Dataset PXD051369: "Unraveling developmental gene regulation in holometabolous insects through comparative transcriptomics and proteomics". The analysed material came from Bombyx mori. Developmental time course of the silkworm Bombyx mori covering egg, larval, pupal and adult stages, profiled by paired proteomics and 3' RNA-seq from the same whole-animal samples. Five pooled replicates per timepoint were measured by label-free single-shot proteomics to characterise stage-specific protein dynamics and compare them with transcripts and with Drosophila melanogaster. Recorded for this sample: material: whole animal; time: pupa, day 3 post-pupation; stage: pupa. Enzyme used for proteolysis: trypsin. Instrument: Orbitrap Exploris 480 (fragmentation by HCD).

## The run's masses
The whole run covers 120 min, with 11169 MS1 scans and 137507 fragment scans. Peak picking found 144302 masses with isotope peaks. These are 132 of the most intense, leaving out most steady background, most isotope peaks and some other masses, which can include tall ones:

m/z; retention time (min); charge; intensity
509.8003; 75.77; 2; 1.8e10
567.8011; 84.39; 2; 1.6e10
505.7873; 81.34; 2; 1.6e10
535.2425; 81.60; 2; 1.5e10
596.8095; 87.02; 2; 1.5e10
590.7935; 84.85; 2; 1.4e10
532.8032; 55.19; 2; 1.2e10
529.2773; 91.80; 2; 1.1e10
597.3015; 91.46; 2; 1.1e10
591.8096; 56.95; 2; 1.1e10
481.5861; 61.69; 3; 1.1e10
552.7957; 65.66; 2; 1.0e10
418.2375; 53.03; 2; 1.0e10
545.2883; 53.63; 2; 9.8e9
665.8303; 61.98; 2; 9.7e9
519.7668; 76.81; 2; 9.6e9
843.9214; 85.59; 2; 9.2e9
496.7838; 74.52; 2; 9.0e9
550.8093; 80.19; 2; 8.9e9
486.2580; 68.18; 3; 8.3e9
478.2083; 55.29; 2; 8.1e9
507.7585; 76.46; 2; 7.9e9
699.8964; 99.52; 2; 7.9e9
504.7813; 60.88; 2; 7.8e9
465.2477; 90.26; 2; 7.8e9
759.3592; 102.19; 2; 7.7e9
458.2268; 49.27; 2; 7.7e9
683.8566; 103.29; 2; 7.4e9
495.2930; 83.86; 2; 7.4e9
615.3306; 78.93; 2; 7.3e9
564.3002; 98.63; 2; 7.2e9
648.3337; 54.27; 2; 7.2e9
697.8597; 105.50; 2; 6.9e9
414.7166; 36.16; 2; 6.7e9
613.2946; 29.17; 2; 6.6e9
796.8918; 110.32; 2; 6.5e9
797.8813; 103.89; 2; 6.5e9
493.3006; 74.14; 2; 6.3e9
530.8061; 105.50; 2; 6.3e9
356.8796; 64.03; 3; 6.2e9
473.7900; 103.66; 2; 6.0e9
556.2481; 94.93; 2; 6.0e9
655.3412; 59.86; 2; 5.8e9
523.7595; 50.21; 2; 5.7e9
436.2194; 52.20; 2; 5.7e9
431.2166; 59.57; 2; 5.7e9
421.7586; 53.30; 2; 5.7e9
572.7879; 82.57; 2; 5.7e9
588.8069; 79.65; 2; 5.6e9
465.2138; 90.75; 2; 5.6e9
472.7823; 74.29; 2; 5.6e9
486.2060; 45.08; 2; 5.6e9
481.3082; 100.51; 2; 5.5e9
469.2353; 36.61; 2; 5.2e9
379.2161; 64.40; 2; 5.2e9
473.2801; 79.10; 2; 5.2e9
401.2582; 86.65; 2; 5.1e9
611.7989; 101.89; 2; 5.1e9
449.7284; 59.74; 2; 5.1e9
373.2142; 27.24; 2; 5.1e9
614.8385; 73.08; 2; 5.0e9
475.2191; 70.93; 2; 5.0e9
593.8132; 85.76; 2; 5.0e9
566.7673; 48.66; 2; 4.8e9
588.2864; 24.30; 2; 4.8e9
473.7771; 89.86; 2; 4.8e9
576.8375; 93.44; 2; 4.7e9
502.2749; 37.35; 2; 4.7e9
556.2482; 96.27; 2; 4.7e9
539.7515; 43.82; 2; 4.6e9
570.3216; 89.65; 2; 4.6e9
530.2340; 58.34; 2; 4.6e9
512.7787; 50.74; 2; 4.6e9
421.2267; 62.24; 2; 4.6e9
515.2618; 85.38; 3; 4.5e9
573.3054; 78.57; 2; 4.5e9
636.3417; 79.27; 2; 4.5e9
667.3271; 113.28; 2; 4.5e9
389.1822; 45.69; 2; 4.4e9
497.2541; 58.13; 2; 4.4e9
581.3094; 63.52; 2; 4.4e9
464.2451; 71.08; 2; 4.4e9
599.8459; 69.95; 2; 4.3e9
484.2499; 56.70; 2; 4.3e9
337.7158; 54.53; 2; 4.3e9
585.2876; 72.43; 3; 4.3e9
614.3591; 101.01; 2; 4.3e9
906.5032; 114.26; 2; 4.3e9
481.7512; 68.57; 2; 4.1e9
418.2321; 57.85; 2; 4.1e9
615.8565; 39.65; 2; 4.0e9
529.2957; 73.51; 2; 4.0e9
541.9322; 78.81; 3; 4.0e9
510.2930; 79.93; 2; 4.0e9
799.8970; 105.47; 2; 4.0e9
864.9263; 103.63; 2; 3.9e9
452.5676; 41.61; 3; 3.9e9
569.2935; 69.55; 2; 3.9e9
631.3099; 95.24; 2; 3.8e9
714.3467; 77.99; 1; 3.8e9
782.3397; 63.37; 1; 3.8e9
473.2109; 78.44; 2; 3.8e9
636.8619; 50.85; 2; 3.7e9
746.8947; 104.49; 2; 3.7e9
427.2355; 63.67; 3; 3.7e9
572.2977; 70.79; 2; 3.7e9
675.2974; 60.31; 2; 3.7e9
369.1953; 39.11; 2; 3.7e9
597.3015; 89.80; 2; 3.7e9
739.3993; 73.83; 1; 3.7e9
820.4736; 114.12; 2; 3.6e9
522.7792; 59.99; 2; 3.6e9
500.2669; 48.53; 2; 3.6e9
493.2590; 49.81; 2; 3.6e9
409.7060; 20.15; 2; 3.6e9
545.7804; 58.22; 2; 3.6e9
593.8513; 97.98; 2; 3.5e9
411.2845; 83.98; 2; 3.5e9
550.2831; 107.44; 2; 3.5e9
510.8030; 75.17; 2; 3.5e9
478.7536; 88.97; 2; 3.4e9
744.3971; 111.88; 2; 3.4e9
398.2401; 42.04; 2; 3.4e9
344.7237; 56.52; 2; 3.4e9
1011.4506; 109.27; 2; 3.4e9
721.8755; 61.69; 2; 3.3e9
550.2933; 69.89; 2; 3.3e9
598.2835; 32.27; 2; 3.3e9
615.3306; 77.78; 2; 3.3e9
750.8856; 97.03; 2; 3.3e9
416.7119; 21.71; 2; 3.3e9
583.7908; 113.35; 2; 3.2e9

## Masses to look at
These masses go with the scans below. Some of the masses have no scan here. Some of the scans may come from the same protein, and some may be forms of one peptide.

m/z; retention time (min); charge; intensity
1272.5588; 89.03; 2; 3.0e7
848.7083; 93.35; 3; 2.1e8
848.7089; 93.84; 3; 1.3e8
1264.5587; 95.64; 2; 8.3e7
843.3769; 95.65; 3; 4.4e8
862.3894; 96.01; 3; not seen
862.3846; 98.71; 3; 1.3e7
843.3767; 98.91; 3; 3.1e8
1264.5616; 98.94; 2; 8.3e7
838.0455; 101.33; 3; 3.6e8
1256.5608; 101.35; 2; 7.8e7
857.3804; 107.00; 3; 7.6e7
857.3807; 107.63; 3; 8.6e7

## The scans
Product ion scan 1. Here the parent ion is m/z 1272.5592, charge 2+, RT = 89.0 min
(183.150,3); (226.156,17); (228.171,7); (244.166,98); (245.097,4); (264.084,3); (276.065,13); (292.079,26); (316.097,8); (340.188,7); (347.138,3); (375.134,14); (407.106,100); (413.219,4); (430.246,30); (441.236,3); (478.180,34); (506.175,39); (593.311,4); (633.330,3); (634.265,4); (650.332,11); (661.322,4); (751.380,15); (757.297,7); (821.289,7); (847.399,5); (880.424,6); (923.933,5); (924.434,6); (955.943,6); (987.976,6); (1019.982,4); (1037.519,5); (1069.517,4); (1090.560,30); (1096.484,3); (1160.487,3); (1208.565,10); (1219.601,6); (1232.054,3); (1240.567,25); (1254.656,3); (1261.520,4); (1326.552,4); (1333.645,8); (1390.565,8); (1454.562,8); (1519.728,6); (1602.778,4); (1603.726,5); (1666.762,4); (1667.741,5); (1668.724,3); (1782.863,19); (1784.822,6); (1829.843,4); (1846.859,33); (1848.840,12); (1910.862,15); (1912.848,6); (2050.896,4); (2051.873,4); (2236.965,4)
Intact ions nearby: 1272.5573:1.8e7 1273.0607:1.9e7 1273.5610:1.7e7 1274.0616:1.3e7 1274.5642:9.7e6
Annotated peaks: 244.17 = y2+ +PK; 430.25 = y3+ +W; 593.31 = y4+ +Y; 650.33 = y5+ +G; 751.38 = y6+ +T; 880.42 = y7+ +E; 1090.56 = y9+ +PL; 1219.60 = y10+ +E; 1333.65 = y11+ +N; 1519.73 = y12+ +W; 1666.76 = y13+ +M[+15.9949]; 1910.86 = y15+ +PM[+15.9949]; 1019.98 = y16++ +K; 1069.52 = y17++ +V; 292.08 = b2+ +MC[+57.0215]; 407.11 = b3+ +D; 506.18 = b4+ +V; 634.27 = b5+ +K; 1454.56 = b11+; 226.16 = y2-H2O+; 413.22 = y3-NH3+; 1846.86 = y15-CH4SO+; 987.98 = y16-CH4SO++; 1037.52 = y17-CH4SO++; 1261.52 = b10-CH4SO+; 1390.57 = b11-CH4SO+; 2236.97 = b18-CH4SO+; 264.08 = a2+; 478.18 = a4+; 1240.57 = parent-CH4SO++; 228.17 = internal-VK; 245.10 = internal-PM[+15.9949]; 276.07 = internal-C[+57.0215]D; 340.19 = internal-EPL; 375.13 = internal-C[+57.0215]DV; 441.24 = internal-PLET; 661.32 = internal-PLETGY
Call: MC[+57.0215]DVKPM[+15.9949]M[+15.9949]WNEPLETGYWPK
Estimated probability: 0.99
Other candidates: none found

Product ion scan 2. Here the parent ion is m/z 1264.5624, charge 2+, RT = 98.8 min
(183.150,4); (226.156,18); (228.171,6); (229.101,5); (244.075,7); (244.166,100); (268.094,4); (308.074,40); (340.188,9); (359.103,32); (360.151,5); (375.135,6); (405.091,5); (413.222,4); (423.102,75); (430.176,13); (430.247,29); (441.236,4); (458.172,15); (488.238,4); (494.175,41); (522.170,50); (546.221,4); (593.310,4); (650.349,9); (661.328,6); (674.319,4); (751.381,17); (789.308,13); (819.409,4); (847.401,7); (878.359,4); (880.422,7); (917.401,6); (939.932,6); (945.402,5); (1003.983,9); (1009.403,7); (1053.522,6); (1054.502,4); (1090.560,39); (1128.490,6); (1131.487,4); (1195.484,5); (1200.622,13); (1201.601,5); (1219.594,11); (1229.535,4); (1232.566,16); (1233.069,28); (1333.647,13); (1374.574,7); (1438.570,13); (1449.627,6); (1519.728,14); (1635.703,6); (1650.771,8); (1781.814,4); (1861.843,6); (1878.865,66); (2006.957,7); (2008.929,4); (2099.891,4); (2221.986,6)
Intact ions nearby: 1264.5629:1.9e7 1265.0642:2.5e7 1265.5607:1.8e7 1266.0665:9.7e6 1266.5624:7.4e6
Against scan 1, the neutral mass is about 15.99 Da lighter. Recurring here: that scan's y3+, y4+, y6+, y7+, y9+, y10+, y11+ and y12+. Shifted by that mass: scan 1's b11+ to 1438.57, y13+ to 1650.77.
Annotated peaks: 244.17 = y2+ +PK; 430.25 = y3+ +W; 593.31 = y4+ +Y; 751.38 = y6+ +TG; 880.42 = y7+ +E; 1090.56 = y9+ +PL; 1219.59 = y10+ +E; 1333.65 = y11+ +N; 1519.73 = y12+ +W; 1650.77 = y13+ +M; 1781.81 = y14+ +M; 1878.87 = y15+ +P; 939.93 = y15++; 2006.96 = y16+ +K; 1003.98 = y16++; 1053.52 = y17++ +V; 308.07 = b2+ +M[+15.9949]C[+57.0215]; 423.10 = b3+ +D; 522.17 = b4+ +V; 878.36 = b7+ +KPM; 1009.40 = b8+ +M; 1195.48 = b9+ +W; 1438.57 = b11+ +NE; 226.16 = y2-H2O+; 413.22 = y3-NH3+; 1201.60 = y10-H2O+; 1861.84 = y15-NH3+; 244.08 = b2-CH4SO+; 359.10 = b3-CH4SO+; 405.09 = b3-H2O+; 458.17 = b4-CH4SO+; 945.40 = b8-CH4SO+; 1131.49 = b9-CH4SO+; 1374.57 = b11-CH4SO+; 494.18 = a4+; 1232.57 = parent-CH4SO++; 228.17 = internal-VK; 229.10 = internal-PM; 340.19 = internal-EPL; 375.14 = internal-C[+57.0215]DV; 430.18 = internal-WNE; 441.24 = internal-PLET; 488.24 = internal-KPMM; 546.22 = internal-PMMW; 789.31 = internal-PMMWNE; 1233.07 = parent-CH4SO++ isotope
Call: M[+15.9949]C[+57.0215]DVKPMMWNEPLETGYWPK
Estimated probability: 0.99
Other candidates: none found

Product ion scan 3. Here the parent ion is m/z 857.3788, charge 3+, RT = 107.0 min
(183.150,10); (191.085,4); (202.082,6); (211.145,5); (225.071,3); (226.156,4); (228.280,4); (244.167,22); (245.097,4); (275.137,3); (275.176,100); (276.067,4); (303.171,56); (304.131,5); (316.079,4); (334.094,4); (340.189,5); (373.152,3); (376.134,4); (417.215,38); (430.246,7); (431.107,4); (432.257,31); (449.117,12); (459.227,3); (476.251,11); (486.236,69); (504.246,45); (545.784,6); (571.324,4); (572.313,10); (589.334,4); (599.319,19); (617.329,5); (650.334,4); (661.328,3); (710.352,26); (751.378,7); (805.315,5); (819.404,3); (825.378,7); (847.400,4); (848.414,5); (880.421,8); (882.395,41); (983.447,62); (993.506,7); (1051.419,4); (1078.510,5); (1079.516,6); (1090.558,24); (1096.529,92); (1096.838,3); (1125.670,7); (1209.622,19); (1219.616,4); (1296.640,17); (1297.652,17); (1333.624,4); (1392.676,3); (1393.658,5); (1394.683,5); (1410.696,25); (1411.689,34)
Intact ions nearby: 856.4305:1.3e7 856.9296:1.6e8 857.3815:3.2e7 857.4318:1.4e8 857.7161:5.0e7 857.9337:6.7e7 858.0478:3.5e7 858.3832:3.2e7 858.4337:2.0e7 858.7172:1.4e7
Annotated peaks: 244.17 = y2+ +PK; 430.25 = y3+ +W; 650.33 = y5+ +GY; 751.38 = y6+ +T; 880.42 = y7+ +E; 993.51 = y8+ +L; 1090.56 = y9+ +P; 545.78 = y9++; 1219.62 = y10+ +E; 334.09 = b2+ +[+42.0106]-MC[+57.0215]; 449.12 = b3+ +D; 1051.42 = b8+; 226.16 = y2-H2O+; 825.38 = y13-NH3++; 316.08 = b2-H2O+; 431.11 = b3-H2O+
Call: [+42.0106]-MC[+57.0215]DVKPMM[+15.9949]WNEPLETGYWPK
Estimated probability: 0.20
Other candidates: [+42.0106]-MC[+57.0215]DVKPM[+15.9949]MWNEPLETGYWPK - 0.20; other - 0.60
The fragments leave the site open.

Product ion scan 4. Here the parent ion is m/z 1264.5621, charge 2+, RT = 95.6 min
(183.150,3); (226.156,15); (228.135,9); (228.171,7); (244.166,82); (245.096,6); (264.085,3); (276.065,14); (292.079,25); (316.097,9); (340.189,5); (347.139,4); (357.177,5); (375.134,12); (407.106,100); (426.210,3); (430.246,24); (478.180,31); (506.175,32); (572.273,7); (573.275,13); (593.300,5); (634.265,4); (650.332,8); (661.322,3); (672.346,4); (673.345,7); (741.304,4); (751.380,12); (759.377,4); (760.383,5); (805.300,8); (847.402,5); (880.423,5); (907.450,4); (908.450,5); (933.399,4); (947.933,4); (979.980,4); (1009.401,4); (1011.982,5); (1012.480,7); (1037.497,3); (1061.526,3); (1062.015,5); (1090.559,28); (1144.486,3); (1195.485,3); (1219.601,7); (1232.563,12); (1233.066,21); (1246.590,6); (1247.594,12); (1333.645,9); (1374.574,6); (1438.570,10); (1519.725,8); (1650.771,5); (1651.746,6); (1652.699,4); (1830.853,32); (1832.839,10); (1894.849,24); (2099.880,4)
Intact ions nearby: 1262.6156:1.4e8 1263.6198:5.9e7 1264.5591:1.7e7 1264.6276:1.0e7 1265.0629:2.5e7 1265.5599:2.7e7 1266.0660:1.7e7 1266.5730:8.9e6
The same precursor as scan 2, but 3 min earlier. A modification may sit on another residue here, which would move the fragments between the two sites. Shared peaks include that scan's y3+, y6+, y7+, y9+, y10+, y11+, y12+ and y13+.
Annotated peaks: 244.17 = y2+ +PK; 430.25 = y3+ +W; 650.33 = y5+ +GY; 751.38 = y6+ +T; 880.42 = y7+ +E; 1090.56 = y9+ +PL; 1219.60 = y10+ +E; 1333.65 = y11+ +N; 1519.73 = y12+ +W; 1650.77 = y13+ +M; 1894.85 = y15+ +PM[+15.9949]; 947.93 = y15++; 1011.98 = y16++ +K; 292.08 = b2+ +MC[+57.0215]; 407.11 = b3+ +D; 506.18 = b4+ +V; 634.27 = b5+ +K; 1009.40 = b8+ +PM[+15.9949]M; 1195.49 = b9+ +W; 1438.57 = b11+ +NE; 226.16 = y2-H2O+; 1830.85 = y15-CH4SO+; 979.98 = y16-CH4SO++; 1374.57 = b11-CH4SO+; 264.09 = a2+; 478.18 = a4+; 1232.56 = parent-CH4SO++; 228.17 = internal-VK; 245.10 = internal-PM[+15.9949]; 276.07 = internal-C[+57.0215]D; 340.19 = internal-EPL; 375.13 = internal-C[+57.0215]DV; 661.32 = internal-PLETGY; 805.30 = internal-PM[+15.9949]MWNE; 1012.48 = y16++ isotope; 1233.07 = parent-CH4SO++ isotope
Call: MC[+57.0215]DVKPM[+15.9949]MWNEPLETGYWPK
Estimated probability: 0.95
Other candidates: none found

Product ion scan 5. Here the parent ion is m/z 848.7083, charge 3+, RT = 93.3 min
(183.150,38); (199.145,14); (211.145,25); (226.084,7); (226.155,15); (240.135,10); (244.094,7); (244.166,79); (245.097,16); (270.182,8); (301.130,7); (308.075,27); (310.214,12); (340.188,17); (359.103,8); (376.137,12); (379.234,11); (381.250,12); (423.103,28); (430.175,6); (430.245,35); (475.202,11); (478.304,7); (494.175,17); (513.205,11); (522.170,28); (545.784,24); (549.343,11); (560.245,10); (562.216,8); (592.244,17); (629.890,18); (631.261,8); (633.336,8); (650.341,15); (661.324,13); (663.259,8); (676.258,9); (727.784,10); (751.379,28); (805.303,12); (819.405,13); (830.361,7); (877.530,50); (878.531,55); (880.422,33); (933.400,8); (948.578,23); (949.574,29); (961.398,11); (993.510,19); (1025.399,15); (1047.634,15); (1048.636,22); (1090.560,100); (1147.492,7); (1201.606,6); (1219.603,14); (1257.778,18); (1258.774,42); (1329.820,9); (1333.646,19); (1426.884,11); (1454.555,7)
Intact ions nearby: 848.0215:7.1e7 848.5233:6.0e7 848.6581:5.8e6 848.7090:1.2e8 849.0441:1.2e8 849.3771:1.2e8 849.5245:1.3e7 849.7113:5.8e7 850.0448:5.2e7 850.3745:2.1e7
Annotated peaks: 244.17 = y2+ +PK; 430.25 = y3+ +W; 751.38 = y6+ +TGY; 880.42 = y7+ +E; 993.51 = y8+ +L; 1090.56 = y9+ +P; 545.78 = y9++; 1219.60 = y10+ +E; 1333.65 = y11+ +N; 308.08 = b2+ +M[+15.9949]C[+57.0215]; 423.10 = b3+ +D; 522.17 = b4+ +V; 1025.40 = b8+; 513.21 = b8++; 663.26 = b10++ +WN; 1454.56 = b11+ +E; 727.78 = b11++; 226.16 = y2-H2O+; 359.10 = b3-CH4SO+; 961.40 = b8-CH4SO+; 494.18 = a4+; 183.15 = internal-PL-CO; 211.15 = internal-PL; 226.08 = internal-NE-H2O; 244.09 = internal-NE; 301.13 = internal-WN; 340.19 = internal-EPL; 376.14 = internal-PMM[+15.9949]; 430.18 = internal-WNE; 562.22 = internal-PMM[+15.9949]W; 661.32 = internal-PLETGY; 676.26 = internal-PMM[+15.9949]WN; 805.30 = internal-PMM[+15.9949]WNE
Call: M[+15.9949]C[+57.0215]DVKPMM[+15.9949]WNEPLETGYWPK
Estimated probability: 0.50
Other candidates: M[+15.9949]C[+57.0215]DVKPM[+15.9949]MWNEPLETGYWPK - 0.50
The fragments leave the site open.

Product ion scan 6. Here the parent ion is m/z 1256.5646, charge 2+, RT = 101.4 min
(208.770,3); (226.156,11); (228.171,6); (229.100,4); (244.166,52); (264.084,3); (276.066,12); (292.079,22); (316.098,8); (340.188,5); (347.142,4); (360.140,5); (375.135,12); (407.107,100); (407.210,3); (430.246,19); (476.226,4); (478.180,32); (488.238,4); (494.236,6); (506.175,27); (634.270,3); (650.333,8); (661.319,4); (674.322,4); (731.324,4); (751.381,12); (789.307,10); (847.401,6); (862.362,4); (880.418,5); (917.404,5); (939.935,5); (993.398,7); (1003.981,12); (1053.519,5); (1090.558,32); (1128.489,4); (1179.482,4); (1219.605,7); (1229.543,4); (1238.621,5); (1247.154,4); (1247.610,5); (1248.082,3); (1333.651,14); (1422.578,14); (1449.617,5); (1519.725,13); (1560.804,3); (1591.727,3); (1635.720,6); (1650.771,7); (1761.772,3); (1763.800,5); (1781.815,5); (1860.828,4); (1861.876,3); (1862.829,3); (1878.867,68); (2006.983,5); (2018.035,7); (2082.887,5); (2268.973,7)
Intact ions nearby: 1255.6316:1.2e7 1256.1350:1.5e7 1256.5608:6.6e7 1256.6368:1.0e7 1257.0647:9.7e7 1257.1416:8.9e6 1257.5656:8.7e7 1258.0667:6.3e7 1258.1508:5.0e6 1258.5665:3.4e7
Against scan 4, this peptide measures about 16.00 Da lighter. The peaks in common include scan 4's y5+, y6+, y7+, y9+, y10+, y11+, y12+ and y13+. Shifted by that mass, divided by the ion's charge: scan 4's b8+ to 993.40, b9+ to 1179.48, b11+ to 1422.58, y15+ to 1878.87, y15++ to 939.94.
Annotated peaks: 244.17 = y2+ +PK; 430.25 = y3+ +W; 650.33 = y5+ +GY; 751.38 = y6+ +T; 880.42 = y7+ +E; 1090.56 = y9+ +PL; 1219.61 = y10+ +E; 1333.65 = y11+ +N; 1519.73 = y12+ +W; 1650.77 = y13+ +M; 1781.82 = y14+ +M; 1878.87 = y15+ +P; 939.94 = y15++; 2006.98 = y16+ +K; 1003.98 = y16++; 1053.52 = y17++ +V; 292.08 = b2+ +MC[+57.0215]; 407.11 = b3+ +D; 506.18 = b4+ +V; 634.27 = b5+ +K; 731.32 = b6+ +P; 862.36 = b7+ +M; 993.40 = b8+ +M; 1179.48 = b9+ +W; 1422.58 = b11+ +NE; 1761.77 = b14+ +PLE; 2082.89 = b17+ +TGY; 2268.97 = b18+ +W; 226.16 = y2-H2O+; 1763.80 = y14-H2O+; 1860.83 = y15-H2O+; 264.08 = a2+; 478.18 = a4+; 228.17 = internal-VK; 229.10 = internal-PM; 276.07 = internal-C[+57.0215]D; 340.19 = internal-EPL; 360.14 = internal-PMM; 375.14 = internal-C[+57.0215]DV; 488.24 = internal-KPMM; 661.32 = internal-PLETGY; 789.31 = internal-PMMWNE
Call: MC[+57.0215]DVKPMMWNEPLETGYWPK
Estimated probability: 0.99
Other candidates: none found

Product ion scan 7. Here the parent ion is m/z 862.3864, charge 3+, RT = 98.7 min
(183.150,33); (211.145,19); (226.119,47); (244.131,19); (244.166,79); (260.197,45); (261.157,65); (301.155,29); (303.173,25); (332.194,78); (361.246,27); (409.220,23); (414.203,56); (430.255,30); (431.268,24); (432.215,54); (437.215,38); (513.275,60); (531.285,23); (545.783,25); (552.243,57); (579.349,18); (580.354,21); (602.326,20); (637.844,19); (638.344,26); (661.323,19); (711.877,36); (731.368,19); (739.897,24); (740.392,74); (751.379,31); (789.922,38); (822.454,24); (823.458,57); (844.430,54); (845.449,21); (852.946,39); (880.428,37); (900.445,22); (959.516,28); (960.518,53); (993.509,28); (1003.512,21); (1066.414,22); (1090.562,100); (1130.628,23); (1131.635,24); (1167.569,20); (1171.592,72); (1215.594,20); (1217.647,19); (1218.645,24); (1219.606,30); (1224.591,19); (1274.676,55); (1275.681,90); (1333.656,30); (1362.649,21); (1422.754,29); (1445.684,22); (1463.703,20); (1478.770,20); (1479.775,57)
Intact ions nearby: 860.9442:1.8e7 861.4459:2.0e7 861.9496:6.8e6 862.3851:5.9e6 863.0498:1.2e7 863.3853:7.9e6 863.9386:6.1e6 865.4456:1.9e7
Annotated peaks: 244.17 = y2+ +PK; 751.38 = y6+; 880.43 = y7+ +E; 993.51 = y8+ +L; 1090.56 = y9+ +P; 545.78 = y9++; 1219.61 = y10+ +E; 1333.66 = y11+ +N; 1066.41 = b8+
Call: MC[+57.0215]DVK[+57.0215]PM[+15.9949]MWNEPLETGYWPK
Estimated probability: 0.15
Other candidates: MC[+57.0215]DVK[+57.0215]PMM[+15.9949]WNEPLETGYWPK - 0.10; M[+15.9949]C[+57.0215]DVK[+57.0215]PMMWNEPLETGYWPK - 0.05; other - 0.70
The fragments leave the site open.

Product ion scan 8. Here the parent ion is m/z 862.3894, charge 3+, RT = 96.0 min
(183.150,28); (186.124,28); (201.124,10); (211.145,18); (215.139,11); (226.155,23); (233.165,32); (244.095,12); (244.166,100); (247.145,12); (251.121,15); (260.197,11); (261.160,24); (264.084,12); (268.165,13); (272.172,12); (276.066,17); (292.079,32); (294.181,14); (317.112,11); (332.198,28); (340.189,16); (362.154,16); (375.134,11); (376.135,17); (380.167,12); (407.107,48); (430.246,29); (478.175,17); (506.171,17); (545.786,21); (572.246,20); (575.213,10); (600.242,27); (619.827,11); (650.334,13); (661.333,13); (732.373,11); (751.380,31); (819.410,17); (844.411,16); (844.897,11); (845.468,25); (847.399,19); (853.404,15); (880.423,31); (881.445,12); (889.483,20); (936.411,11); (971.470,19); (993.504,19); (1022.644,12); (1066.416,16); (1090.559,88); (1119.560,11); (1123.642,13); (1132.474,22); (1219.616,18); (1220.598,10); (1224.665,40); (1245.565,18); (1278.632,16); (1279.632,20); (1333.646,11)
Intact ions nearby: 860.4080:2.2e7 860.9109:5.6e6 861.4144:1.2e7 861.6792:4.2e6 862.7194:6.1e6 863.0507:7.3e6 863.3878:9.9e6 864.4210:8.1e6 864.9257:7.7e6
Annotated peaks: 244.17 = y2+ +PK; 430.25 = y3+ +W; 650.33 = y5+ +GY; 751.38 = y6+ +T; 880.42 = y7+ +E; 993.50 = y8+ +L; 1090.56 = y9+ +P; 545.79 = y9++; 1333.65 = y11+ +NE; 292.08 = b2+ +MC[+57.0215]; 407.11 = b3+ +D; 506.17 = b4+ +V; 1066.42 = b8+; 226.16 = y2-H2O+; 264.08 = a2+; 340.19 = internal-EPL; 375.13 = internal-C[+57.0215]DV; 376.14 = internal-PMM[+15.9949]
Call: MC[+57.0215]DVK[+57.0215]PMM[+15.9949]WNEPLETGYWPK
Estimated probability: 0.20
Other candidates: MC[+57.0215]DVK[+57.0215]PM[+15.9949]MWNEPLETGYWPK - 0.15; other - 0.65
The fragments leave the site open.

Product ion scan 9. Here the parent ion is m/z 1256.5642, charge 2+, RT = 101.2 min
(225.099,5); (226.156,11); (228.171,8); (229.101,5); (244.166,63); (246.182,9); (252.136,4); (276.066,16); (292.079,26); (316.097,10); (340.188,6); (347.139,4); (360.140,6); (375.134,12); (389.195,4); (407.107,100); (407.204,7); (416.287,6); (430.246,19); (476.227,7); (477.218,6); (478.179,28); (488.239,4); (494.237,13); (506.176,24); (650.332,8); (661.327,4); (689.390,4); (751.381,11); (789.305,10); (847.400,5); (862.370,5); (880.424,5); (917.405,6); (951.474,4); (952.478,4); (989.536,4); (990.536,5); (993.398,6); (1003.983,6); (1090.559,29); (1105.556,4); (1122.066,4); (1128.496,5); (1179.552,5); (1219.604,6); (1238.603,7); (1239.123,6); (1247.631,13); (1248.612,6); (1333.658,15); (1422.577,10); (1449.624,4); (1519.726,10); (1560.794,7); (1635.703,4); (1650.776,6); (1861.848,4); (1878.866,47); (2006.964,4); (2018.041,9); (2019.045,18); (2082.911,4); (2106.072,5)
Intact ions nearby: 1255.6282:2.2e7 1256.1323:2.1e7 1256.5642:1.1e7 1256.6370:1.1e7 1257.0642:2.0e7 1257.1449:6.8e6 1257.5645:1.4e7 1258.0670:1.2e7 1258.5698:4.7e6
The same precursor as scan 6 and at about the same time. The peaks in common include that scan's y9+, y10+, y11+, y12+, y13+, y15+, y16+ and y16++.
Annotated peaks: 244.17 = y2+ +PK; 430.25 = y3+ +W; 650.33 = y5+ +GY; 751.38 = y6+ +T; 880.42 = y7+ +E; 1090.56 = y9+ +PL; 1219.60 = y10+ +E; 1333.66 = y11+ +N; 1519.73 = y12+ +W; 1650.78 = y13+ +M; 1878.87 = y15+ +PM; 2006.96 = y16+ +K; 1003.98 = y16++; 292.08 = b2+ +MC[+57.0215]; 407.11 = b3+ +D; 506.18 = b4+ +V; 862.37 = b7+ +KPM; 993.40 = b8+ +M; 1422.58 = b11+ +WNE; 226.16 = y2-H2O+; 1861.85 = y15-NH3+; 478.18 = a4+; 228.17 = internal-VK; 229.10 = internal-PM; 276.07 = internal-C[+57.0215]D; 340.19 = internal-EPL; 360.14 = internal-PMM; 375.13 = internal-C[+57.0215]DV; 488.24 = internal-KPMM; 789.31 = internal-PMMWNE
Call: MC[+57.0215]DVKPMMWNEPLETGYWPK
Estimated probability: 0.99
Other candidates: none found

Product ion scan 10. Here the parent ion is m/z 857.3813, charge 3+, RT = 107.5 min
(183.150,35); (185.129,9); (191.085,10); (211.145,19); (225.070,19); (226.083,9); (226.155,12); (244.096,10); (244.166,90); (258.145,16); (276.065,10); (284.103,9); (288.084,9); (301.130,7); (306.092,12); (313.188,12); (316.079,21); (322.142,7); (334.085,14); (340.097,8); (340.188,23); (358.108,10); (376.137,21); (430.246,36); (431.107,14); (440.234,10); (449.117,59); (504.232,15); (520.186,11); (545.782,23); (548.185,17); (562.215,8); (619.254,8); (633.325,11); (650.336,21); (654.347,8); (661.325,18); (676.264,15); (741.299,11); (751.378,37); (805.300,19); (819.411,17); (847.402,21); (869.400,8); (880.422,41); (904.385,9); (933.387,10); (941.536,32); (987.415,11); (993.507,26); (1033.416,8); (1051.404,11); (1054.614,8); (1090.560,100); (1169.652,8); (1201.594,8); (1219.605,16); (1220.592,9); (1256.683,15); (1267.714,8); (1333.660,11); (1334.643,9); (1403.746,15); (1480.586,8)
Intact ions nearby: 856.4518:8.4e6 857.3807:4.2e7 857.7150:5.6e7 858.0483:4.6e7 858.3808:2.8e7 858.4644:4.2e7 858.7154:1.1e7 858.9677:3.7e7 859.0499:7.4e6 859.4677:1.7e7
Relative to scan 1, the neutral mass is about 26.02 Da heavier. Recurring here: scan 1's y2+, y3+, y5+, y6+, y7+, y9+, y10+ and y11+. Shifted by that mass: that scan's b11+ to 1480.59.
Annotated peaks: 244.17 = y2+ +PK; 430.25 = y3+ +W; 650.34 = y5+ +GY; 751.38 = y6+ +T; 880.42 = y7+ +E; 993.51 = y8+ +L; 1090.56 = y9+ +P; 545.78 = y9++; 1219.61 = y10+ +E; 1333.66 = y11+ +N; 334.09 = b2+ +[+42.0106]-MC[+57.0215]; 449.12 = b3+ +D; 548.19 = b4+ +V; 904.39 = b7+ +KPM; 1051.40 = b8+ +M[+15.9949]; 619.25 = b9++ +W; 676.26 = b10++ +N; 1480.59 = b11+ +E; 226.16 = y2-H2O+; 1201.59 = y10-H2O+; 316.08 = b2-H2O+; 431.11 = b3-H2O+; 987.42 = b8-CH4SO+; 1033.42 = b8-H2O+; 306.09 = a2+; 183.15 = internal-PL-CO; 211.15 = internal-PL; 276.07 = internal-C[+57.0215]D; 301.13 = internal-WN; 322.14 = internal-TGY; 340.19 = internal-EPL; 376.14 = internal-PMM[+15.9949]; 504.23 = internal-KPMM[+15.9949]; 562.22 = internal-PMM[+15.9949]W; 661.33 = internal-PLETGY; 805.30 = internal-PMM[+15.9949]WNE
Call: [+42.0106]-MC[+57.0215]DVKPMM[+15.9949]WNEPLETGYWPK
Estimated probability: 0.65
Other candidates: [+42.0106]-MC[+57.0215]DVKPM[+15.9949]MWNEPLETGYWPK - 0.15; other - 0.20
The fragments leave the site open.

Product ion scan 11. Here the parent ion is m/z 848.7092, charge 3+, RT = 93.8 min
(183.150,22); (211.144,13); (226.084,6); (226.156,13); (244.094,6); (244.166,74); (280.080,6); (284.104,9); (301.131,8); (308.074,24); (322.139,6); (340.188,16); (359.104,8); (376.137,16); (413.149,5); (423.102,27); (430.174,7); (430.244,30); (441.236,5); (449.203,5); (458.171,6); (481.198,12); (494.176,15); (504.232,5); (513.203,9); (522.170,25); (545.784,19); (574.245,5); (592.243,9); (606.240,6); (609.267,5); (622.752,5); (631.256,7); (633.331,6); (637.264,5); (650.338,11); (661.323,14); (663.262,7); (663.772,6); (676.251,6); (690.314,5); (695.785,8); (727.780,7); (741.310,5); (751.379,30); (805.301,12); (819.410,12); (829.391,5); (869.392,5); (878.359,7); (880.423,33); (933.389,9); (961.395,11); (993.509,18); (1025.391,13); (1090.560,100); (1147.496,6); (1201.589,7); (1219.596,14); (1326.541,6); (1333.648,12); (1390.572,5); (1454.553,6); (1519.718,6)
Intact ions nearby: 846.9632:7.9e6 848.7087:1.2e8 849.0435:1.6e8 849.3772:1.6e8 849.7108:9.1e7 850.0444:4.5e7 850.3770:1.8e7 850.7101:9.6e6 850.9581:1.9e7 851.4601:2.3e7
Same neutral mass as scan 1, at another charge, but 5 min later. A modification may sit on another residue here, which would move the fragments between the two sites. Recurring here: that scan's y3+, y5+, y6+, y7+, y9+, y10+, y11+ and y12+.
Annotated peaks: 244.17 = y2+ +PK; 430.24 = y3+ +W; 650.34 = y5+ +GY; 751.38 = y6+ +T; 880.42 = y7+ +E; 993.51 = y8+ +L; 1090.56 = y9+ +P; 545.78 = y9++; 1219.60 = y10+ +E; 1333.65 = y11+ +N; 1519.72 = y12+ +W; 308.07 = b2+ +M[+15.9949]C[+57.0215]; 423.10 = b3+ +D; 522.17 = b4+ +V; 878.36 = b7+ +KPM; 1025.39 = b8+ +M[+15.9949]; 513.20 = b8++; 606.24 = b9++ +W; 663.26 = b10++ +N; 1454.55 = b11+ +E; 727.78 = b11++; 226.16 = y2-H2O+; 1201.59 = y10-H2O+; 359.10 = b3-CH4SO+; 458.17 = b4-CH4SO+; 961.40 = b8-CH4SO+; 280.08 = a2+; 494.18 = a4+; 183.15 = internal-PL-CO; 211.14 = internal-PL; 226.08 = internal-NE-H2O; 244.09 = internal-NE; 301.13 = internal-WN; 322.14 = internal-TGY; 340.19 = internal-EPL; 376.14 = internal-PMM[+15.9949]; 430.17 = internal-WNE; 441.24 = internal-PLET; 504.23 = internal-KPMM[+15.9949]; 661.32 = internal-PLETGY; 805.30 = internal-PMM[+15.9949]WNE
Call: M[+15.9949]C[+57.0215]DVKPMM[+15.9949]WNEPLETGYWPK
Estimated probability: 0.95
Other candidates: M[+15.9949]C[+57.0215]DVKPM[+15.9949]MWNEPLETGYWPK - 0.05
The fragments leave the site open.

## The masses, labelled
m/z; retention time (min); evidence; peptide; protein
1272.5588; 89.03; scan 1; MC[+57.0215]DVKPM[+15.9949]M[+15.9949]WNEPLETGYWPK; SP1
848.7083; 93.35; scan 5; M[+15.9949]C[+57.0215]DVKPMM[+15.9949]WNEPLETGYWPK (site uncertain); SP1
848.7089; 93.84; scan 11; M[+15.9949]C[+57.0215]DVKPMM[+15.9949]WNEPLETGYWPK (site uncertain); SP1
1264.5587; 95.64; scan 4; MC[+57.0215]DVKPM[+15.9949]MWNEPLETGYWPK; SP1
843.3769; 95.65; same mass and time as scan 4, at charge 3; MC[+57.0215]DVKPM[+15.9949]MWNEPLETGYWPK; SP1
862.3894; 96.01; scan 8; MC[+57.0215]DVK[+57.0215]PMM[+15.9949]WNEPLETGYWPK (only a guess); SP1, if the peptide is right
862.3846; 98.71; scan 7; MC[+57.0215]DVK[+57.0215]PM[+15.9949]MWNEPLETGYWPK (only a guess); SP1, if the peptide is right
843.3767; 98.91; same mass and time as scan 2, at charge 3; M[+15.9949]C[+57.0215]DVKPMMWNEPLETGYWPK; SP1
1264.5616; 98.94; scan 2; M[+15.9949]C[+57.0215]DVKPMMWNEPLETGYWPK; SP1
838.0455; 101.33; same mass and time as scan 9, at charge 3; MC[+57.0215]DVKPMMWNEPLETGYWPK; SP1
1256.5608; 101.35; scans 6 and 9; MC[+57.0215]DVKPMMWNEPLETGYWPK; SP1
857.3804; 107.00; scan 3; [+42.0106]-MC[+57.0215]DVKPMM[+15.9949]WNEPLETGYWPK (only a guess); SP1, if the peptide is right
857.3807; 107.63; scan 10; [+42.0106]-MC[+57.0215]DVKPMM[+15.9949]WNEPLETGYWPK (uncertain); SP1, if the peptide is right